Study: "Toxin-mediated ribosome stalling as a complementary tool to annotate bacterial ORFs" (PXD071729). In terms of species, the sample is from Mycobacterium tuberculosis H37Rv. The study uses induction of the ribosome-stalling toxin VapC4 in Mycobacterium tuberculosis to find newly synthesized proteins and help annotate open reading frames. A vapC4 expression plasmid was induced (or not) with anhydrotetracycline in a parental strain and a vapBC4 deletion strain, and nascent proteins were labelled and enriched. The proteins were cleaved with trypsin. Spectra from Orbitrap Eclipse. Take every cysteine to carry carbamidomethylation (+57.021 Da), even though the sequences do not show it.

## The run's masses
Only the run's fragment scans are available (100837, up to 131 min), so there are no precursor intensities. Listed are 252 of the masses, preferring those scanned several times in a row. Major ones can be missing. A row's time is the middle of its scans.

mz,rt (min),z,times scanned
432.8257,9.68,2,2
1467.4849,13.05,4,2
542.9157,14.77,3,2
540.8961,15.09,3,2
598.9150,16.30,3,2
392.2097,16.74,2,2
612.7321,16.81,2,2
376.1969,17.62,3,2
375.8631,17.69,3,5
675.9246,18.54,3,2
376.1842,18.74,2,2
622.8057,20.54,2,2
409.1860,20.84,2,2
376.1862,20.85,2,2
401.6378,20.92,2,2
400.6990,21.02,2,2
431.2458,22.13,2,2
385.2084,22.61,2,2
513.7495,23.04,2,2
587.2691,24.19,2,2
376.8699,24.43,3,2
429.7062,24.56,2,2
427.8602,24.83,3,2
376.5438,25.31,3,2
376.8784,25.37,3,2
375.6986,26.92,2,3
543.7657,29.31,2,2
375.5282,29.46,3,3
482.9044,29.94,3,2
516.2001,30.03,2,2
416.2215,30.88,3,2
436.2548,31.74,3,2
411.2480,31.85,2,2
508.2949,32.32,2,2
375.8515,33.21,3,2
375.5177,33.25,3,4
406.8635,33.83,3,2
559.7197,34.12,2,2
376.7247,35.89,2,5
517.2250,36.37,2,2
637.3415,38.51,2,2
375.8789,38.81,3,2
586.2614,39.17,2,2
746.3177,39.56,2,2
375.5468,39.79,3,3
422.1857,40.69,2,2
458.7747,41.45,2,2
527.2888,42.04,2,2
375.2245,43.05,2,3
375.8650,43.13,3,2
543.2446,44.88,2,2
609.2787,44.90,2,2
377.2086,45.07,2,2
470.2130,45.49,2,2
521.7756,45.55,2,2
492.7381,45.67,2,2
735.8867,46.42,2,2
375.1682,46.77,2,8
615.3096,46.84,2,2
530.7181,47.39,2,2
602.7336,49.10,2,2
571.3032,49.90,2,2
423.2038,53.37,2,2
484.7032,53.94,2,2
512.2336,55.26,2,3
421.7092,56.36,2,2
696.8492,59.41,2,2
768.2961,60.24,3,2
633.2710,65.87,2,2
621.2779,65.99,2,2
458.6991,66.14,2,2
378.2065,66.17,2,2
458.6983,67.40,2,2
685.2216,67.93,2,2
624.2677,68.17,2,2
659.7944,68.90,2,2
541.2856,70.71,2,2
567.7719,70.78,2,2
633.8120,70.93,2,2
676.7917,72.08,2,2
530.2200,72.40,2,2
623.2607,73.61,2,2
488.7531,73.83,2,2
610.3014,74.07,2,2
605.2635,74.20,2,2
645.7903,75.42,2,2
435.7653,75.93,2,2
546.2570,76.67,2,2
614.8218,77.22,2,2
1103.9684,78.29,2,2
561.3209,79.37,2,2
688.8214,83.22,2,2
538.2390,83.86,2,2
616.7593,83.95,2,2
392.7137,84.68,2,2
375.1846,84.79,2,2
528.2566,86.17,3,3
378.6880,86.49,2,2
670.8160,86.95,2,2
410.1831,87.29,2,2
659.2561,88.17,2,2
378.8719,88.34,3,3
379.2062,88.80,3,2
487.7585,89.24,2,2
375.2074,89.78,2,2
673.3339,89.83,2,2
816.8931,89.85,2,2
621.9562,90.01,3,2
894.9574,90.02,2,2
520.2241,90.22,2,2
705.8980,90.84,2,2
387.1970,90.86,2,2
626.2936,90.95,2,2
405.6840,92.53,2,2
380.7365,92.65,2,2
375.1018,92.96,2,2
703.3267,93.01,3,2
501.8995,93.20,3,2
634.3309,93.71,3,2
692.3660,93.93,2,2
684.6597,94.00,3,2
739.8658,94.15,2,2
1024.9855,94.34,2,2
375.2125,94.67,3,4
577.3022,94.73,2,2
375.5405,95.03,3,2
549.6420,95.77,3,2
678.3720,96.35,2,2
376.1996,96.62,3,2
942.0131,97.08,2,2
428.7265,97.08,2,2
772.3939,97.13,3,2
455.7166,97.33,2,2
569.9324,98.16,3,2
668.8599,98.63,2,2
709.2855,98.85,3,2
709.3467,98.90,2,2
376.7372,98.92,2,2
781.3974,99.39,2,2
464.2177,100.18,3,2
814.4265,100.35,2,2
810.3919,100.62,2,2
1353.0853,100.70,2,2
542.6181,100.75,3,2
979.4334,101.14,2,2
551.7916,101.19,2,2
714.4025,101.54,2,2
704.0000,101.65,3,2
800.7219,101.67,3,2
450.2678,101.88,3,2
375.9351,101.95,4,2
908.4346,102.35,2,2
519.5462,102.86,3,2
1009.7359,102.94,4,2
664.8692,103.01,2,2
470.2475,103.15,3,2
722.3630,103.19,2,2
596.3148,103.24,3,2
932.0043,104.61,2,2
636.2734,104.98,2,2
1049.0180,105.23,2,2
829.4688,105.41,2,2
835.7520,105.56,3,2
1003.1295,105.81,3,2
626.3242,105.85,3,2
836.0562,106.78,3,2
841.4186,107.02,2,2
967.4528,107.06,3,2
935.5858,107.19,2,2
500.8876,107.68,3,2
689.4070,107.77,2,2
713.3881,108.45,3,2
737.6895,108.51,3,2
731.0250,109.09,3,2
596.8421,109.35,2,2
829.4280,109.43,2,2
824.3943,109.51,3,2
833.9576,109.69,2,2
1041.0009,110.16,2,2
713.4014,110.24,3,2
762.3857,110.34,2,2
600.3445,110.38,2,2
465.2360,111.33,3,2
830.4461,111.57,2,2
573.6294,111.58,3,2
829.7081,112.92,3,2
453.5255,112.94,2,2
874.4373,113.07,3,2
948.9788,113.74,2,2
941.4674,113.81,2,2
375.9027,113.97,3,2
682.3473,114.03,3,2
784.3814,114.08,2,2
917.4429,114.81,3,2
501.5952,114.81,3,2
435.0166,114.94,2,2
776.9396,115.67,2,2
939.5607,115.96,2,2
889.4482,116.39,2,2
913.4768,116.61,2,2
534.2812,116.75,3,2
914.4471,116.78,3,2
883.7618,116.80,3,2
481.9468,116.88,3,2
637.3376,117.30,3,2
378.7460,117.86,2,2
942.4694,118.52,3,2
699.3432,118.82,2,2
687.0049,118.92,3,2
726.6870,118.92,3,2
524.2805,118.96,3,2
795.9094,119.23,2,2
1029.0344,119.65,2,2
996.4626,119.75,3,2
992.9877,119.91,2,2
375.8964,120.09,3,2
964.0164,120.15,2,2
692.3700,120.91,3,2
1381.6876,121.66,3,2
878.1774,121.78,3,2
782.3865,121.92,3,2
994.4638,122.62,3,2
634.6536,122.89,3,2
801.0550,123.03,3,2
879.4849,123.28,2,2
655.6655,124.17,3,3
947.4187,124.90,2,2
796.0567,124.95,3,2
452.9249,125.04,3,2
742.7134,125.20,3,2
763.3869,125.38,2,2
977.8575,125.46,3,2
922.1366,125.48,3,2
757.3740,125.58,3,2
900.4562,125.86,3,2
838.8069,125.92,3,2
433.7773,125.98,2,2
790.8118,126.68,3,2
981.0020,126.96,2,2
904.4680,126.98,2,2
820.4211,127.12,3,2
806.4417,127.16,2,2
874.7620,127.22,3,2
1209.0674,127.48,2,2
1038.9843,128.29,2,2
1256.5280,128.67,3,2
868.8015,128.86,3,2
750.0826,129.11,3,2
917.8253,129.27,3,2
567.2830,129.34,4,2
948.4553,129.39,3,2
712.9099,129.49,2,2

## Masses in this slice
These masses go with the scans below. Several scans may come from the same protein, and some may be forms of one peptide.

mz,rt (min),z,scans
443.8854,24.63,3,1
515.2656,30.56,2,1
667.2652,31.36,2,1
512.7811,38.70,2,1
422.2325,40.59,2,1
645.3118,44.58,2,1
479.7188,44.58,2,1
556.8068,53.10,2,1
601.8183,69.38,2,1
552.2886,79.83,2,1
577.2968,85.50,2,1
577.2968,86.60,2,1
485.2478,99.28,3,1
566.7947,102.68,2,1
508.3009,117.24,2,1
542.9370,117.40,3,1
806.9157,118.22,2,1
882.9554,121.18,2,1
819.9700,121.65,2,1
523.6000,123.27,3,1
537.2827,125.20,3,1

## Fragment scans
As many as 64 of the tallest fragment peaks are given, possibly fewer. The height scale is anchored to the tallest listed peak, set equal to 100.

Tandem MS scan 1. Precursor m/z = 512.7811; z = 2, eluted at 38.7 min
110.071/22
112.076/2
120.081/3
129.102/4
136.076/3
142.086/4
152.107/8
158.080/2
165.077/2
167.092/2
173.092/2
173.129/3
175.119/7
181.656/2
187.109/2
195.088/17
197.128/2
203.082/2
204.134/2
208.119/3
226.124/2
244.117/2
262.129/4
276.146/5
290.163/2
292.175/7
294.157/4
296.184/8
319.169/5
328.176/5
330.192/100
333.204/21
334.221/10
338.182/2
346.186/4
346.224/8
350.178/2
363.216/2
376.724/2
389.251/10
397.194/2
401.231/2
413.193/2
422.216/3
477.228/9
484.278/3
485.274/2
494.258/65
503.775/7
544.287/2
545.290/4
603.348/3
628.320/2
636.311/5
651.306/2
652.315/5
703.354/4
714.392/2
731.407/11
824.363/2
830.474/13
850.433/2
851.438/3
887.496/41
Shortlist:
#1 HGVQVDTLR 0.99
Protein: Conserved protein (Rv0925c, I6Y946)
Annotation:
110.071 Imm-H
167.092 a2
175.119 y1
195.088 b2
276.146 b3-H2O
294.157 b3
389.251 y3
422.216 b4
503.775 p-H2O++
603.348 y5
636.311 b6
731.407 y6
830.474 y7
887.496 y8

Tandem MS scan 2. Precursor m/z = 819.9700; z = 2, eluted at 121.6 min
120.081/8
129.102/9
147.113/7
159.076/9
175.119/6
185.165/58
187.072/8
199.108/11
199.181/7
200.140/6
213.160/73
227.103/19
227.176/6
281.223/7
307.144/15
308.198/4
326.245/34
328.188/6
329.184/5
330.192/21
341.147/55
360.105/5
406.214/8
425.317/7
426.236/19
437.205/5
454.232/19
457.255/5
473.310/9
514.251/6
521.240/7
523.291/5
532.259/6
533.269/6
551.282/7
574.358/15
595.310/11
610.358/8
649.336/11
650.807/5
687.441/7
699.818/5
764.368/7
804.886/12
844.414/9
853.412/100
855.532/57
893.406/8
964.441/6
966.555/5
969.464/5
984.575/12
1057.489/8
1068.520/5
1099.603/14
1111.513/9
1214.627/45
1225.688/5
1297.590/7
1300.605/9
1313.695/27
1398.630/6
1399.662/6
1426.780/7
Shortlist:
#1 VLLVDDEPALTNLVK 0.99
Protein: Transcriptional regulatory protein TrcR (trcR, L7N689)
Annotation:
129.102 y1-H2O
147.113 y1
185.165 a2
199.108 int EP-CO
199.181 int LL-CO
213.160 b2
227.103 int EP
227.176 int LL
326.245 b3
328.188 int LVD
329.184 int LTN
360.105 int DDE
425.317 b4
473.310 y4
574.358 y5
610.358 int PALTNL
687.441 y6
855.532 y8
966.555 y9-H2O
984.575 y9
1099.603 y10
1214.627 y11
1313.695 y12
1426.780 y13
Probable co-eluting peptide: DAIPENLPPLTADFAEDKDVCK/3 at m/z 820.07, with b2 187.072, y2 307.144, y3 406.214, y4 521.240, y5 649.336, y6 764.368, y7 893.406, y8 964.441, y9 1111.513, y12 1398.630

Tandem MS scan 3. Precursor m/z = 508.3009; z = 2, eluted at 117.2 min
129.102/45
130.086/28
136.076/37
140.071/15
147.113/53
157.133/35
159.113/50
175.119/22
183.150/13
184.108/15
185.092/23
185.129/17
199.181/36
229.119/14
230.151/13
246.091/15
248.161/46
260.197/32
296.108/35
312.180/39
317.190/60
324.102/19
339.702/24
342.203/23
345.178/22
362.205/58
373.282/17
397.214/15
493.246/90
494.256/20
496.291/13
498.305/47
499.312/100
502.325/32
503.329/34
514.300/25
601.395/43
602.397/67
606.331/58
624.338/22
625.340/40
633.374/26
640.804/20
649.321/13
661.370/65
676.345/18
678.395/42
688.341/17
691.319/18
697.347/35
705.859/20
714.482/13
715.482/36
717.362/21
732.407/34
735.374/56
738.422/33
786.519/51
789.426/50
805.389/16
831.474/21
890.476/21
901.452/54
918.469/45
Shortlist:
#1 ALVAFPEIR 0.90
Protein: Phenolphthiocerol/phthiocerol polyketide synthase subunit D (ppsD, P9WQE3)
Annotation:
157.133 a2
175.119 y1
185.129 b2
496.291 y4-H2O
514.300 y4
661.370 y5
732.407 y6
831.474 y7
Probable co-eluting peptide: QTALVELLK/2 at m/z 507.81, with y1 147.113, y2 260.197, y3 373.282, y4 502.325, y5 601.395, y6 714.482

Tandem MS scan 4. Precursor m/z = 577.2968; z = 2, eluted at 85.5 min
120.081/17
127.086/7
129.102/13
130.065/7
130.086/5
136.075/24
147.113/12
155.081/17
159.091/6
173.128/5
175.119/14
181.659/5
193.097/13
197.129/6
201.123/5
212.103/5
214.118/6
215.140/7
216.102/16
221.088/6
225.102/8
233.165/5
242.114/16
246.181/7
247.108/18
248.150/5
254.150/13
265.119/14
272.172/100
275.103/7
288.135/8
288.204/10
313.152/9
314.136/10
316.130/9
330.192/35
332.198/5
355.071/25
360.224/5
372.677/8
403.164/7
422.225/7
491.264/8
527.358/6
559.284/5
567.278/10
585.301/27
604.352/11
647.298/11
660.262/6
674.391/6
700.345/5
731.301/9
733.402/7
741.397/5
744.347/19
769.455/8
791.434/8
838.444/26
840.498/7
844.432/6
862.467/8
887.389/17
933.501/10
Shortlist:
#1 GYAATSISDIR 0.90
Protein: Probable transcriptional regulatory protein (Probably TetR/AcrR-family) (Rv0302, O07229)
Annotation:
136.075 Imm-Y
175.119 y1
193.097 a2
221.088 b2
288.204 y2
791.434 y7
862.467 y8
933.501 y9

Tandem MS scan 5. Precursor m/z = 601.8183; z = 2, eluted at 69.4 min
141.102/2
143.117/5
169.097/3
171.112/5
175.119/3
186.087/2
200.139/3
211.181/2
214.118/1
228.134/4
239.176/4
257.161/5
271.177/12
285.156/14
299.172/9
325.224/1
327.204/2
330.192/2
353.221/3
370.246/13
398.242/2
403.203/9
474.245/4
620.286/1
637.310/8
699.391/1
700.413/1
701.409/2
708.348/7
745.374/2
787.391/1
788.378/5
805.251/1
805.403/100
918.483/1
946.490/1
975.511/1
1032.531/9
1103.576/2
Shortlist:
#1 VAGGIPAYGNQR 0.99
Protein: Conserved protein (Rv0925c, I6Y946)
Annotation:
141.102 int PA-CO
143.117 a2
169.097 int PA
171.112 b2
175.119 y1
186.087 int AGG
200.139 a3
228.134 b3
257.161 a4
285.156 b4
299.172 int AGGI
370.246 a5
398.242 b5
403.203 y7++
474.245 y4
620.286 y5-NH3
637.310 y5
708.348 y6
788.378 y7-NH3
805.403 y7
918.483 y8
975.511 y9
1032.531 y10
1103.576 y11

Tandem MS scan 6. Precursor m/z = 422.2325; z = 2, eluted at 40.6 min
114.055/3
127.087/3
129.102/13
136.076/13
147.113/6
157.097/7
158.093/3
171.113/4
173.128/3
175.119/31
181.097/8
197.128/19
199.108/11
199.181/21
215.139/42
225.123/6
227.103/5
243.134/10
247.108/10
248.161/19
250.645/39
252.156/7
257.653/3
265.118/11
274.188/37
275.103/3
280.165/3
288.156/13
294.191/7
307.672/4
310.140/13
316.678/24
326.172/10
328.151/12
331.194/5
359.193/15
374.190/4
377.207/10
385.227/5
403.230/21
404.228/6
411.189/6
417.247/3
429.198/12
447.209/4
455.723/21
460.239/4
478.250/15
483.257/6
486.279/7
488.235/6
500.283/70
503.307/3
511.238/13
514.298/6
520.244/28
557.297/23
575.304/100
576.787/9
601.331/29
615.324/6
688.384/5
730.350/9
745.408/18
Shortlist:
#1 EISPIER 0.95
Protein: ATP-binding protein (Rv0597c, I6WYU2)
Annotation:
158.093 y1-NH3
175.119 y1
215.139 a2
225.123 b2-H2O
243.134 b2
257.653 y4++
417.247 y3
514.298 y4
601.331 y5

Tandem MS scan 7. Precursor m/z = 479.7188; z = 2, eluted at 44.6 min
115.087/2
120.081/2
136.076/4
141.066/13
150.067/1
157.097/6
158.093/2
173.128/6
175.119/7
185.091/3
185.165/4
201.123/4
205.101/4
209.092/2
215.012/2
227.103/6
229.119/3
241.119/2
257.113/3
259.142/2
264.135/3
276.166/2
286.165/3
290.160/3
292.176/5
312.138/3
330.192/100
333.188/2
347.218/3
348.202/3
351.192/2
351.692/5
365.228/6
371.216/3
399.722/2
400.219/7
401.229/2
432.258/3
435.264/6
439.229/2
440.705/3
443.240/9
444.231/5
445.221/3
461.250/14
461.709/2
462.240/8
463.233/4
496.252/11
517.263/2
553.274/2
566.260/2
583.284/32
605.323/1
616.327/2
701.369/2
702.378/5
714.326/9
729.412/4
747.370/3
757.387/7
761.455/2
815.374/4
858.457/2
Shortlist:
#1 [Acetyl]-TTMSGYTR 0.99
Protein: Transcriptional regulatory protein TrcR (trcR, L7N689)
Annotation:
136.076 Imm-Y
158.093 y1-NH3
175.119 y1
227.103 b2-H2O
259.142 y2-NH3
276.166 y2
439.229 y3
496.252 y4
566.260 y5-NH3
583.284 y5
714.326 y6
815.374 y7

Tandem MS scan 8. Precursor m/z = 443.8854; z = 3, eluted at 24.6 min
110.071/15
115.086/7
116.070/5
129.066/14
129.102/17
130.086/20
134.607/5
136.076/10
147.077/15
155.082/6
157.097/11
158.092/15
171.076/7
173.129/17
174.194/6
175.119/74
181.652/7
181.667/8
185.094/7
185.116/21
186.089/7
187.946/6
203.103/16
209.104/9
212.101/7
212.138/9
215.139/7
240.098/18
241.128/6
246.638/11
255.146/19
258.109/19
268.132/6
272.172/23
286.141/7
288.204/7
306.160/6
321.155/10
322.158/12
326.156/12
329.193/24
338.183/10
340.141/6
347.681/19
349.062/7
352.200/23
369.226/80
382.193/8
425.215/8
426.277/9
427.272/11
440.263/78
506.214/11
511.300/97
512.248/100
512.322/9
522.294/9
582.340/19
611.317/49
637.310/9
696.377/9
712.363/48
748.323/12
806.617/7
Shortlist:
#1 TTTSDQNAAAPPR 0.99
Protein: Conserved protein (Rv0925c, I6Y946)
Annotation:
158.092 y1-NH3
175.119 y1
185.094 b2-H2O
185.116 y3++
186.089 int NA
203.103 b2
255.146 y2-NH3
272.172 y2
286.141 b3-H2O
352.200 y3-NH3
369.226 y3
440.263 y4
506.214 b5
511.300 y5
582.340 y6
696.377 y7

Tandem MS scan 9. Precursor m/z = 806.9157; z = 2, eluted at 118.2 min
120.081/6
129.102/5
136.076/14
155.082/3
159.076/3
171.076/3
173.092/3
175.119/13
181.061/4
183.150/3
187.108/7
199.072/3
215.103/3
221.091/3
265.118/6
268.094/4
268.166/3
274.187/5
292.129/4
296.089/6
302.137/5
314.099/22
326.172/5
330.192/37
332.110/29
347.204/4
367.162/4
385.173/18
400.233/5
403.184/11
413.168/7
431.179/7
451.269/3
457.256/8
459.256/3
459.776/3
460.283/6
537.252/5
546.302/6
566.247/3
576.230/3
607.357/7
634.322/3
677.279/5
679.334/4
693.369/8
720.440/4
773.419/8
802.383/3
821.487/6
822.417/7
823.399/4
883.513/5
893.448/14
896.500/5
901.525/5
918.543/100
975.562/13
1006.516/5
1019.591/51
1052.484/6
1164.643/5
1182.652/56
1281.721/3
Shortlist:
#1 ESDVYTPTLFLTAR 0.99
Protein: Transcriptional regulatory protein TrcR (trcR, L7N689)
Annotation:
120.081 Imm-F
136.076 Imm-Y
155.082 int TA-H2O
173.092 int TA
175.119 y1
187.108 int DV-CO
199.072 b2-H2O
215.103 int DV
265.118 int YT
302.137 int SDV
314.099 b3-H2O
332.110 b3
347.204 y3
403.184 a4
413.168 b4-H2O
431.179 b4
459.776 y8++
460.283 y4
576.230 b5-H2O
607.357 y5
677.279 b6-H2O
720.440 y6
821.487 y7
918.543 y8
1019.591 y9
1164.643 y10-H2O
1182.652 y10
1281.721 y11

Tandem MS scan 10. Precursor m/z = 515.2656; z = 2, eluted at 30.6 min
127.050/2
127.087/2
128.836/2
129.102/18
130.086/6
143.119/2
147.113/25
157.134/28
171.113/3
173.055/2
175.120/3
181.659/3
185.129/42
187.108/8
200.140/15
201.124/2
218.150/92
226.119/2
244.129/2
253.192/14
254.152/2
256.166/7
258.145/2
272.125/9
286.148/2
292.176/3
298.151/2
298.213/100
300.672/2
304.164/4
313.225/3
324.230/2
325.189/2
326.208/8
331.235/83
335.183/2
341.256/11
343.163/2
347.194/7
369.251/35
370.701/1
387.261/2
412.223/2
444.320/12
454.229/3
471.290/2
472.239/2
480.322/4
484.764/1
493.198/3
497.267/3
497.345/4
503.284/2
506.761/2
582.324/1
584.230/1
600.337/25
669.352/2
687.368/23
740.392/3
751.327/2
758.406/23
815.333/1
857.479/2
Shortlist:
#1 GDVASPGVAEK 0.99
Protein: Phenolphthiocerol/phthiocerol polyketide synthase subunit D (ppsD, P9WQE3)
Annotation:
129.102 y1-H2O
130.086 y1-NH3
147.113 y1
173.055 b2
244.129 a3
254.152 int PGV
258.145 y2-H2O
272.125 b3
300.672 y6++
325.189 int PGVA
335.183 y7-H2O++
343.163 b4
347.194 y3
370.701 y8-H2O++
454.229 int PGVAE
503.284 y5
582.324 y6-H2O
600.337 y6
669.352 y7-H2O
687.368 y7
740.392 y8-H2O
758.406 y8
857.479 y9

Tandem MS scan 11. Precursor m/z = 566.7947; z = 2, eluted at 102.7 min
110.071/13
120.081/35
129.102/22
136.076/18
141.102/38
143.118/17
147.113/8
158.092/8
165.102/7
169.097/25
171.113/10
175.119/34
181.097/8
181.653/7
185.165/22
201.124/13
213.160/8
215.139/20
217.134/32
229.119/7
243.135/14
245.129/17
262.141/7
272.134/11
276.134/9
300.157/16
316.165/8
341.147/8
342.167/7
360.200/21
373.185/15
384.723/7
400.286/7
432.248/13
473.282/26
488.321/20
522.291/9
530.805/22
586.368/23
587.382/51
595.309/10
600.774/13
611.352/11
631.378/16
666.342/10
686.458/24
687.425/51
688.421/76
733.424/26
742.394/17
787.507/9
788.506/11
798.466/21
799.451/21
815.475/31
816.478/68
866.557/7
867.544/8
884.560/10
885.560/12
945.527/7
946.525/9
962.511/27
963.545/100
Shortlist:
#1 GIGYMLRPPE 0.90
Protein: Transcriptional regulatory protein TrcR (trcR, L7N689)
Annotation:
136.076 Imm-Y
143.118 a2
171.113 b2
342.167 y3
373.185 b4-H2O
611.352 y5
742.394 y6
Probable co-eluting peptide: APFQTLLANR/2 at m/z 565.82, with b2 169.097, y1 175.119, b3 316.165, y3 360.200, y4 473.282, y5 586.368, y7 815.475

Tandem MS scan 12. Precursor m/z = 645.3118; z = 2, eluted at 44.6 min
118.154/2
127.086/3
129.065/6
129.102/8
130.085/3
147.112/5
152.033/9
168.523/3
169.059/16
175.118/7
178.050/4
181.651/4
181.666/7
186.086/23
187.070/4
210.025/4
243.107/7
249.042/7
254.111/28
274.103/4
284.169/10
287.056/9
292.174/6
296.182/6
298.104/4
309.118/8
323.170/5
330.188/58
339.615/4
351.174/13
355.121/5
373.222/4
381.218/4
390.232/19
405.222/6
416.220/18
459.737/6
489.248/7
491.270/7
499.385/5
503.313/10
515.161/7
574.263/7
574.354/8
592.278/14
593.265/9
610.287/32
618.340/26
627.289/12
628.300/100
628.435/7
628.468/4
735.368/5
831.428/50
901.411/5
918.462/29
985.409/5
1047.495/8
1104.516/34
Shortlist:
#1 GQGESPCALGSVK 0.99
Protein: Phenolphthiocerol/phthiocerol polyketide synthase subunit D (ppsD, P9WQE3)
Annotation:
129.102 y1-H2O
130.085 y1-NH3
147.112 y1
169.059 b2-NH3
186.086 b2
243.107 b3
274.103 int GES
355.121 b4-NH3
390.232 y4
416.220 y8++
459.737 y9++
503.313 y5
574.354 y6
831.428 y8
918.462 y9
1047.495 y10
1104.516 y11

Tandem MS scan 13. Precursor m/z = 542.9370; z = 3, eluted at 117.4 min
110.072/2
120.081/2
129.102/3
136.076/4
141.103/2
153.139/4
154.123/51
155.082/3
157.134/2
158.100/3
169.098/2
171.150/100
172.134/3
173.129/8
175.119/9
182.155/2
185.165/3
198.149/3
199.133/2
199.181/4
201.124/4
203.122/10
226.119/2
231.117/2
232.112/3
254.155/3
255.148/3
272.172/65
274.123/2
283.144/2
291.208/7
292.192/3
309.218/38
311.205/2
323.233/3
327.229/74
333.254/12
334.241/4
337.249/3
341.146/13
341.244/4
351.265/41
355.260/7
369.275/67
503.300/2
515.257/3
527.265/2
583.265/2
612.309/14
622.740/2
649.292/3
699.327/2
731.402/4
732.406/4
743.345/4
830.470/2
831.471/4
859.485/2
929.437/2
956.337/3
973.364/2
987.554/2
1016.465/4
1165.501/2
Shortlist: no confident match

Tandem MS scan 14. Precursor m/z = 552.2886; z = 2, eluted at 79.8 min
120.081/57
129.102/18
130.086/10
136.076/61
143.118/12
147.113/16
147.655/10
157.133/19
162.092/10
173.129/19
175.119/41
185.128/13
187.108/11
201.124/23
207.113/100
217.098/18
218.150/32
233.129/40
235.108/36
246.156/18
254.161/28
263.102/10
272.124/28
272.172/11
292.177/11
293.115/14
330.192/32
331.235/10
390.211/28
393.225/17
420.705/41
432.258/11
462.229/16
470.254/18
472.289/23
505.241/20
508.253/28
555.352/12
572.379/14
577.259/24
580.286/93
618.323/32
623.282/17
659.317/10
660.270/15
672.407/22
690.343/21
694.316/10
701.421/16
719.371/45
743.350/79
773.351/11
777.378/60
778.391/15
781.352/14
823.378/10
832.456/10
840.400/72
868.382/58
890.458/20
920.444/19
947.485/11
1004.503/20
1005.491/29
Shortlist:
#1 VGDLTLDGASR 0.99
Protein: Transcriptional regulatory protein TrcR (trcR, L7N689)
Annotation:
129.102 a2
175.119 y1
272.124 b3
390.211 y4
505.241 y5
618.323 y6
719.371 y7
832.456 y8
947.485 y9
1004.503 y10
Probable co-eluting peptide: SFSSADDFAR/2 at m/z 551.74, with b2 235.108, y2 246.156, y3 393.225, y4 508.253, y5 623.282, y6 694.316, y7 781.352, y8 868.382

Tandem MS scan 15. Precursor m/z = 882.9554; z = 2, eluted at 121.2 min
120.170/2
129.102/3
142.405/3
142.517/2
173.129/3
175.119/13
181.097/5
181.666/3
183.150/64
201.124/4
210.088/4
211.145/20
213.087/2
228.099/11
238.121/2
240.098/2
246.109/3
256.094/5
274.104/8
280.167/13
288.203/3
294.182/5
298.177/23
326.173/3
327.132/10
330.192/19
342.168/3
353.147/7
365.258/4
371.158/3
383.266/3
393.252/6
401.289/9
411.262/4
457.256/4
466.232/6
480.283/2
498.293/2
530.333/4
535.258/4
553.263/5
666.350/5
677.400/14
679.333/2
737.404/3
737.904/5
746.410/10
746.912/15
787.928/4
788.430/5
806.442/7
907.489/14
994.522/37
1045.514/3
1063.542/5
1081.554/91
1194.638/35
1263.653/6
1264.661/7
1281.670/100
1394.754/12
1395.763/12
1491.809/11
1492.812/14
Shortlist:
#1 DGTPISLSSTEFELLR 0.99
Protein: Transcriptional regulatory protein TrcR (trcR, L7N689)
Annotation:
173.129 int IS-CO
175.119 y1
183.150 int PI-CO
201.124 int IS
211.145 int PI
246.109 a3
256.094 b3-H2O
274.104 b3
280.167 int PIS-H2O
288.203 y2
298.177 int PIS
353.147 b4-H2O
371.158 b4
401.289 y3
411.262 int PISL
466.232 b5-H2O
498.293 int PISLS
530.333 y4
553.263 b6-H2O
666.350 b7-H2O
677.400 y5
737.404 y13-H2O++
737.904 y13-H2O++ 13C
746.410 y13++
746.912 y13++ 13C
787.928 y14-H2O++
788.430 y6-H2O
806.442 y6
907.489 y7
994.522 y8
1063.542 y9-H2O
1081.554 y9
1194.638 y10
1263.653 y11-H2O
1264.661 y11-H2O 13C
1281.670 y11
1394.754 y12
1395.763 y12 13C
1491.809 y13
1492.812 y13 13C

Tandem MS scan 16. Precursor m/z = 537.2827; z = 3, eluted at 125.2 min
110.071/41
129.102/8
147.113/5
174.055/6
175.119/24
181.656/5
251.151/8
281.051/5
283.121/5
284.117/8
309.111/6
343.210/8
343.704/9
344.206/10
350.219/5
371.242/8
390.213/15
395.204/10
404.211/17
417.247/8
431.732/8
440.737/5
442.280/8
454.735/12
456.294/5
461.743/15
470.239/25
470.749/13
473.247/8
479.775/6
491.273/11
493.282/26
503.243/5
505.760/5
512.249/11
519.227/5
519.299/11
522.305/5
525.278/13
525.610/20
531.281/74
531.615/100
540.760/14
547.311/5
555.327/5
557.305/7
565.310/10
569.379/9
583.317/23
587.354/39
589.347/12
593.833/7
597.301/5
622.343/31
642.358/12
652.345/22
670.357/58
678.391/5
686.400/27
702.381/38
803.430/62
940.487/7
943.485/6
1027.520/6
Shortlist:
#1 RSPELSHTDGLIER 0.99
Protein: Conserved protein (Rv0925c, I6Y946)
Annotation:
110.071 Imm-H
175.119 y1
395.204 b7-H2O++
404.211 b7++
417.247 y3
454.735 b8++
461.743 y8-H2O++
470.239 b4
470.749 y8++
503.243 b9-H2O++
512.249 b9++
531.281 p-H2O+++
531.615 p-H2O+++ 13C
540.760 b10++
555.327 a5
565.310 b5-H2O
583.317 b5
587.354 y5
597.301 b11++
642.358 a6
652.345 b6-H2O
670.357 b6
702.381 y6
803.430 y7
940.487 y8
1027.520 y9
Probable co-eluting peptide: LHVSAGIGTSPFAPVR/3 at m/z 536.97, with b2 251.151, b3 350.219, y3 371.242, y4 442.280, y5 589.347, y6 686.400

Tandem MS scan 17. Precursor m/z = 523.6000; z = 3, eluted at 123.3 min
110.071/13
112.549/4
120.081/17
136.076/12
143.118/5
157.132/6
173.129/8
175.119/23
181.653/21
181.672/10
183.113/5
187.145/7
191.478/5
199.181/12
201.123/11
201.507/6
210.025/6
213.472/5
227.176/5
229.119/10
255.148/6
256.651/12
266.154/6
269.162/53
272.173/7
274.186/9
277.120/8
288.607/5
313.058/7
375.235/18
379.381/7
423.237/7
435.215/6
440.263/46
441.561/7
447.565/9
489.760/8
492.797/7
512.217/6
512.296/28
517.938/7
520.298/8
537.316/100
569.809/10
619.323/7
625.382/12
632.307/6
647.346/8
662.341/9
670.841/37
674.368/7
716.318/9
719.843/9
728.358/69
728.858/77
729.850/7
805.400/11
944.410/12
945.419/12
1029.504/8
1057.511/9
Shortlist:
#1 IDSDREPMIHTVR 0.99
Protein: Transcriptional regulatory protein TrcR (trcR, L7N689)
Annotation:
110.071 Imm-H
175.119 y1
201.123 a2
229.119 b2
256.651 y4++
274.186 y2
375.235 y3
447.565 y11+++
512.296 y4
569.809 y9++
625.382 y5
670.841 y11++
716.318 b6
719.843 y12-NH3++
728.358 y12++
728.858 y12++ 13C
944.410 b8
945.419 b8 13C
1029.504 a9
1057.511 b9

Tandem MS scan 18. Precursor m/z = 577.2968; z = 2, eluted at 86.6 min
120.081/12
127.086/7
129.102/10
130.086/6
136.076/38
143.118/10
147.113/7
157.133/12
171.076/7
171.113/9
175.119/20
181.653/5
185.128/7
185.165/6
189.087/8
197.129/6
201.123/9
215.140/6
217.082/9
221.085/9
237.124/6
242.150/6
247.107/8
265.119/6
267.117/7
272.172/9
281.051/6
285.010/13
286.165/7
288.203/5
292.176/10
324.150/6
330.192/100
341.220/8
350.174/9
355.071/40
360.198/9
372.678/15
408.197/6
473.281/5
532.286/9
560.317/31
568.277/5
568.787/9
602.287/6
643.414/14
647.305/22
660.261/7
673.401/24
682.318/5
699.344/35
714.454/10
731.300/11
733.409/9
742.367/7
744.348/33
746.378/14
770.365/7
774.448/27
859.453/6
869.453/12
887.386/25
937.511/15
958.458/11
Shortlist:
#1 GYAATSISDIR 0.60
Protein: Probable transcriptional regulatory protein (Probably TetR/AcrR-family) (Rv0302, O07229), if the peptide is right
Annotation:
136.076 Imm-Y
175.119 y1
288.203 y2
568.787 p-NH3++

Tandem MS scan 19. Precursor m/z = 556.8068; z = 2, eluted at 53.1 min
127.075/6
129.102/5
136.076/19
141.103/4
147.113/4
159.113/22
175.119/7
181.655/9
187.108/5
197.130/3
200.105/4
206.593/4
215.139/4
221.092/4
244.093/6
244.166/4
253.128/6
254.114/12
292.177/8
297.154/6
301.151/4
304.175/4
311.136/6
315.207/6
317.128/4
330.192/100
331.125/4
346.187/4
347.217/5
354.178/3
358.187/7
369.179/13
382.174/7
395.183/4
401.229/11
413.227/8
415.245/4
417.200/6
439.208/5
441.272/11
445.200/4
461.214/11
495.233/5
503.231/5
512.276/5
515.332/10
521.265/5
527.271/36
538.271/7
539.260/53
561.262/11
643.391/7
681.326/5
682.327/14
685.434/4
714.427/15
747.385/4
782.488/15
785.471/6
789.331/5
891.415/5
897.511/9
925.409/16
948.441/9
Shortlist:
#1 SQDPAVAAVVR 0.90
Protein: Probable transcriptional regulatory protein (Probably TetR/AcrR-family) (Rv0302, O07229)
Annotation:
175.119 y1
331.125 b3
515.332 y5
685.434 y7
782.488 y8
897.511 y9

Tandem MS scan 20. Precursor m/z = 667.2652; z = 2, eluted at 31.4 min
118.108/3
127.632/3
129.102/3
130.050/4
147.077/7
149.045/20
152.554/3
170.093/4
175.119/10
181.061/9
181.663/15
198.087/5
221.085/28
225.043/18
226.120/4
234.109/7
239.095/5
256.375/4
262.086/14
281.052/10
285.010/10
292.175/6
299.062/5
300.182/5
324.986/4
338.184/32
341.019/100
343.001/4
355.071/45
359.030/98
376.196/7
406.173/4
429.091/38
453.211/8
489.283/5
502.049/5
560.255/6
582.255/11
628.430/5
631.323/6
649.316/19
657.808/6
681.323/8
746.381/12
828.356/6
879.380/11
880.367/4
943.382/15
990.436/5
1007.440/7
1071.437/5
Shortlist: unassigned
Seems to contain ions of: NM[Oxidation]QDM[Oxidation]VEDYR/2 at m/z 666.76, with y1 175.119, b2 262.086, y2 338.184, y3 453.211, y4 582.255, y5 681.323, y6 828.356, y7 943.382, y8 1071.437

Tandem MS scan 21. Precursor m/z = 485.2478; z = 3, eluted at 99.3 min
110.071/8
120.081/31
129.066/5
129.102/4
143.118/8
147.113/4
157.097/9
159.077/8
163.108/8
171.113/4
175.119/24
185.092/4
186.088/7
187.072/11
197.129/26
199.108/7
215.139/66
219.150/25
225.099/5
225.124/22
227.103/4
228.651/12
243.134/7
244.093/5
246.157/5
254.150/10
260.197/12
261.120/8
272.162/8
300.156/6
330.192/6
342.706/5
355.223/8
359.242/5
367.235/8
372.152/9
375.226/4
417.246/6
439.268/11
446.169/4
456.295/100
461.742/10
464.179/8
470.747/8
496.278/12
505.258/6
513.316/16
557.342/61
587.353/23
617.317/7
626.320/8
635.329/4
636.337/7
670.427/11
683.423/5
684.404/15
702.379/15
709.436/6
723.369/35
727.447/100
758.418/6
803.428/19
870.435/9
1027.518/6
Against scan 16, the neutral mass is about 156.10 Da lighter. Recurring here: that scan's y1, y3, y5, y6, y7, y8++ and y9.
Shortlist:
#1 SPELSHTDGLIER 0.99
Protein: Conserved protein (Rv0925c, I6Y946)
Annotation:
110.071 Imm-H
157.097 a2
175.119 y1
185.092 b2
417.246 y3
461.742 y8-H2O++
470.747 y8++
505.258 y9-H2O++
587.353 y5
626.320 y11-H2O++
635.329 y11++
702.379 y6
803.428 y7
1027.518 y9
Probable co-eluting peptide: ELGLTPLAR/2 at m/z 485.29, with b2 243.134, y2 246.157, b3 300.156, y3 359.242, y4 456.295, y5 557.342, y6 670.427, y7 727.447

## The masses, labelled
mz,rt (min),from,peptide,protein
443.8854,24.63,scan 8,TTTSDQNAAAPPR,Conserved protein (I6Y946)
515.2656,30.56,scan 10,GDVASPGVAEK,ppsD
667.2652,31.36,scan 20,unknown,-
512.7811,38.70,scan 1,HGVQVDTLR,Conserved protein (I6Y946)
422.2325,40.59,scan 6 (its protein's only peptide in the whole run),EISPIER,ATP-binding protein (I6WYU2) (rests on one peptide)
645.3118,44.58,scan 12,GQGESPCALGSVK,ppsD
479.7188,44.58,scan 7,[Acetyl]-TTMSGYTR,trcR
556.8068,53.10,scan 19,SQDPAVAAVVR,Probable transcriptional regulatory protein (Probably TetR/AcrR-family) (O07229)
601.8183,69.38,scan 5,VAGGIPAYGNQR,Conserved protein (I6Y946)
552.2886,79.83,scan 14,VGDLTLDGASR,trcR
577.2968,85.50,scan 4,GYAATSISDIR,Probable transcriptional regulatory protein (Probably TetR/AcrR-family) (O07229)
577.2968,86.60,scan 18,GYAATSISDIR (uncertain),"Probable transcriptional regulatory protein (Probably TetR/AcrR-family) (O07229), if the peptide is right"
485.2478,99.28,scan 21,SPELSHTDGLIER,Conserved protein (I6Y946)
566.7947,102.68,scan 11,GIGYMLRPPE,trcR
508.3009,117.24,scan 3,ALVAFPEIR,ppsD
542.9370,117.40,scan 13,unknown,-
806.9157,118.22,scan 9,ESDVYTPTLFLTAR,trcR
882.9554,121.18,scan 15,DGTPISLSSTEFELLR,trcR
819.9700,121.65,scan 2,VLLVDDEPALTNLVK,trcR
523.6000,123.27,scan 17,IDSDREPMIHTVR,trcR
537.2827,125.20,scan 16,RSPELSHTDGLIER,Conserved protein (I6Y946)

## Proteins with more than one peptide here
- Scans 1, 5, 8, 16 and 21: 5 peptides of Conserved protein (Rv0925c, I6Y946). These scans cover residues 2-14, 29-42, 50-58 and 217-228 of its 245 residues.
- Scans 2, 7, 9, 11, 14, 15 and 17: 7 peptides of Transcriptional regulatory protein TrcR (trcR, L7N689). These scans cover residues 2-9, 34-48, 99-112, 163-173, 178-193 and 235-257 of its 257 residues.
- Scans 3, 10 and 12: 3 peptides of Phenolphthiocerol/phthiocerol polyketide synthase subunit D (ppsD, P9WQE3). These scans cover residues 366-378, 1496-1506 and 1661-1669 of its 1827 residues.
- Scans 4 and 19: 2 peptides of Probable transcriptional regulatory protein (Probably TetR/AcrR-family) (Rv0302, O07229). These scans cover residues 31-41 and 120-130 of its 210 residues. Scan 18 may belong here too.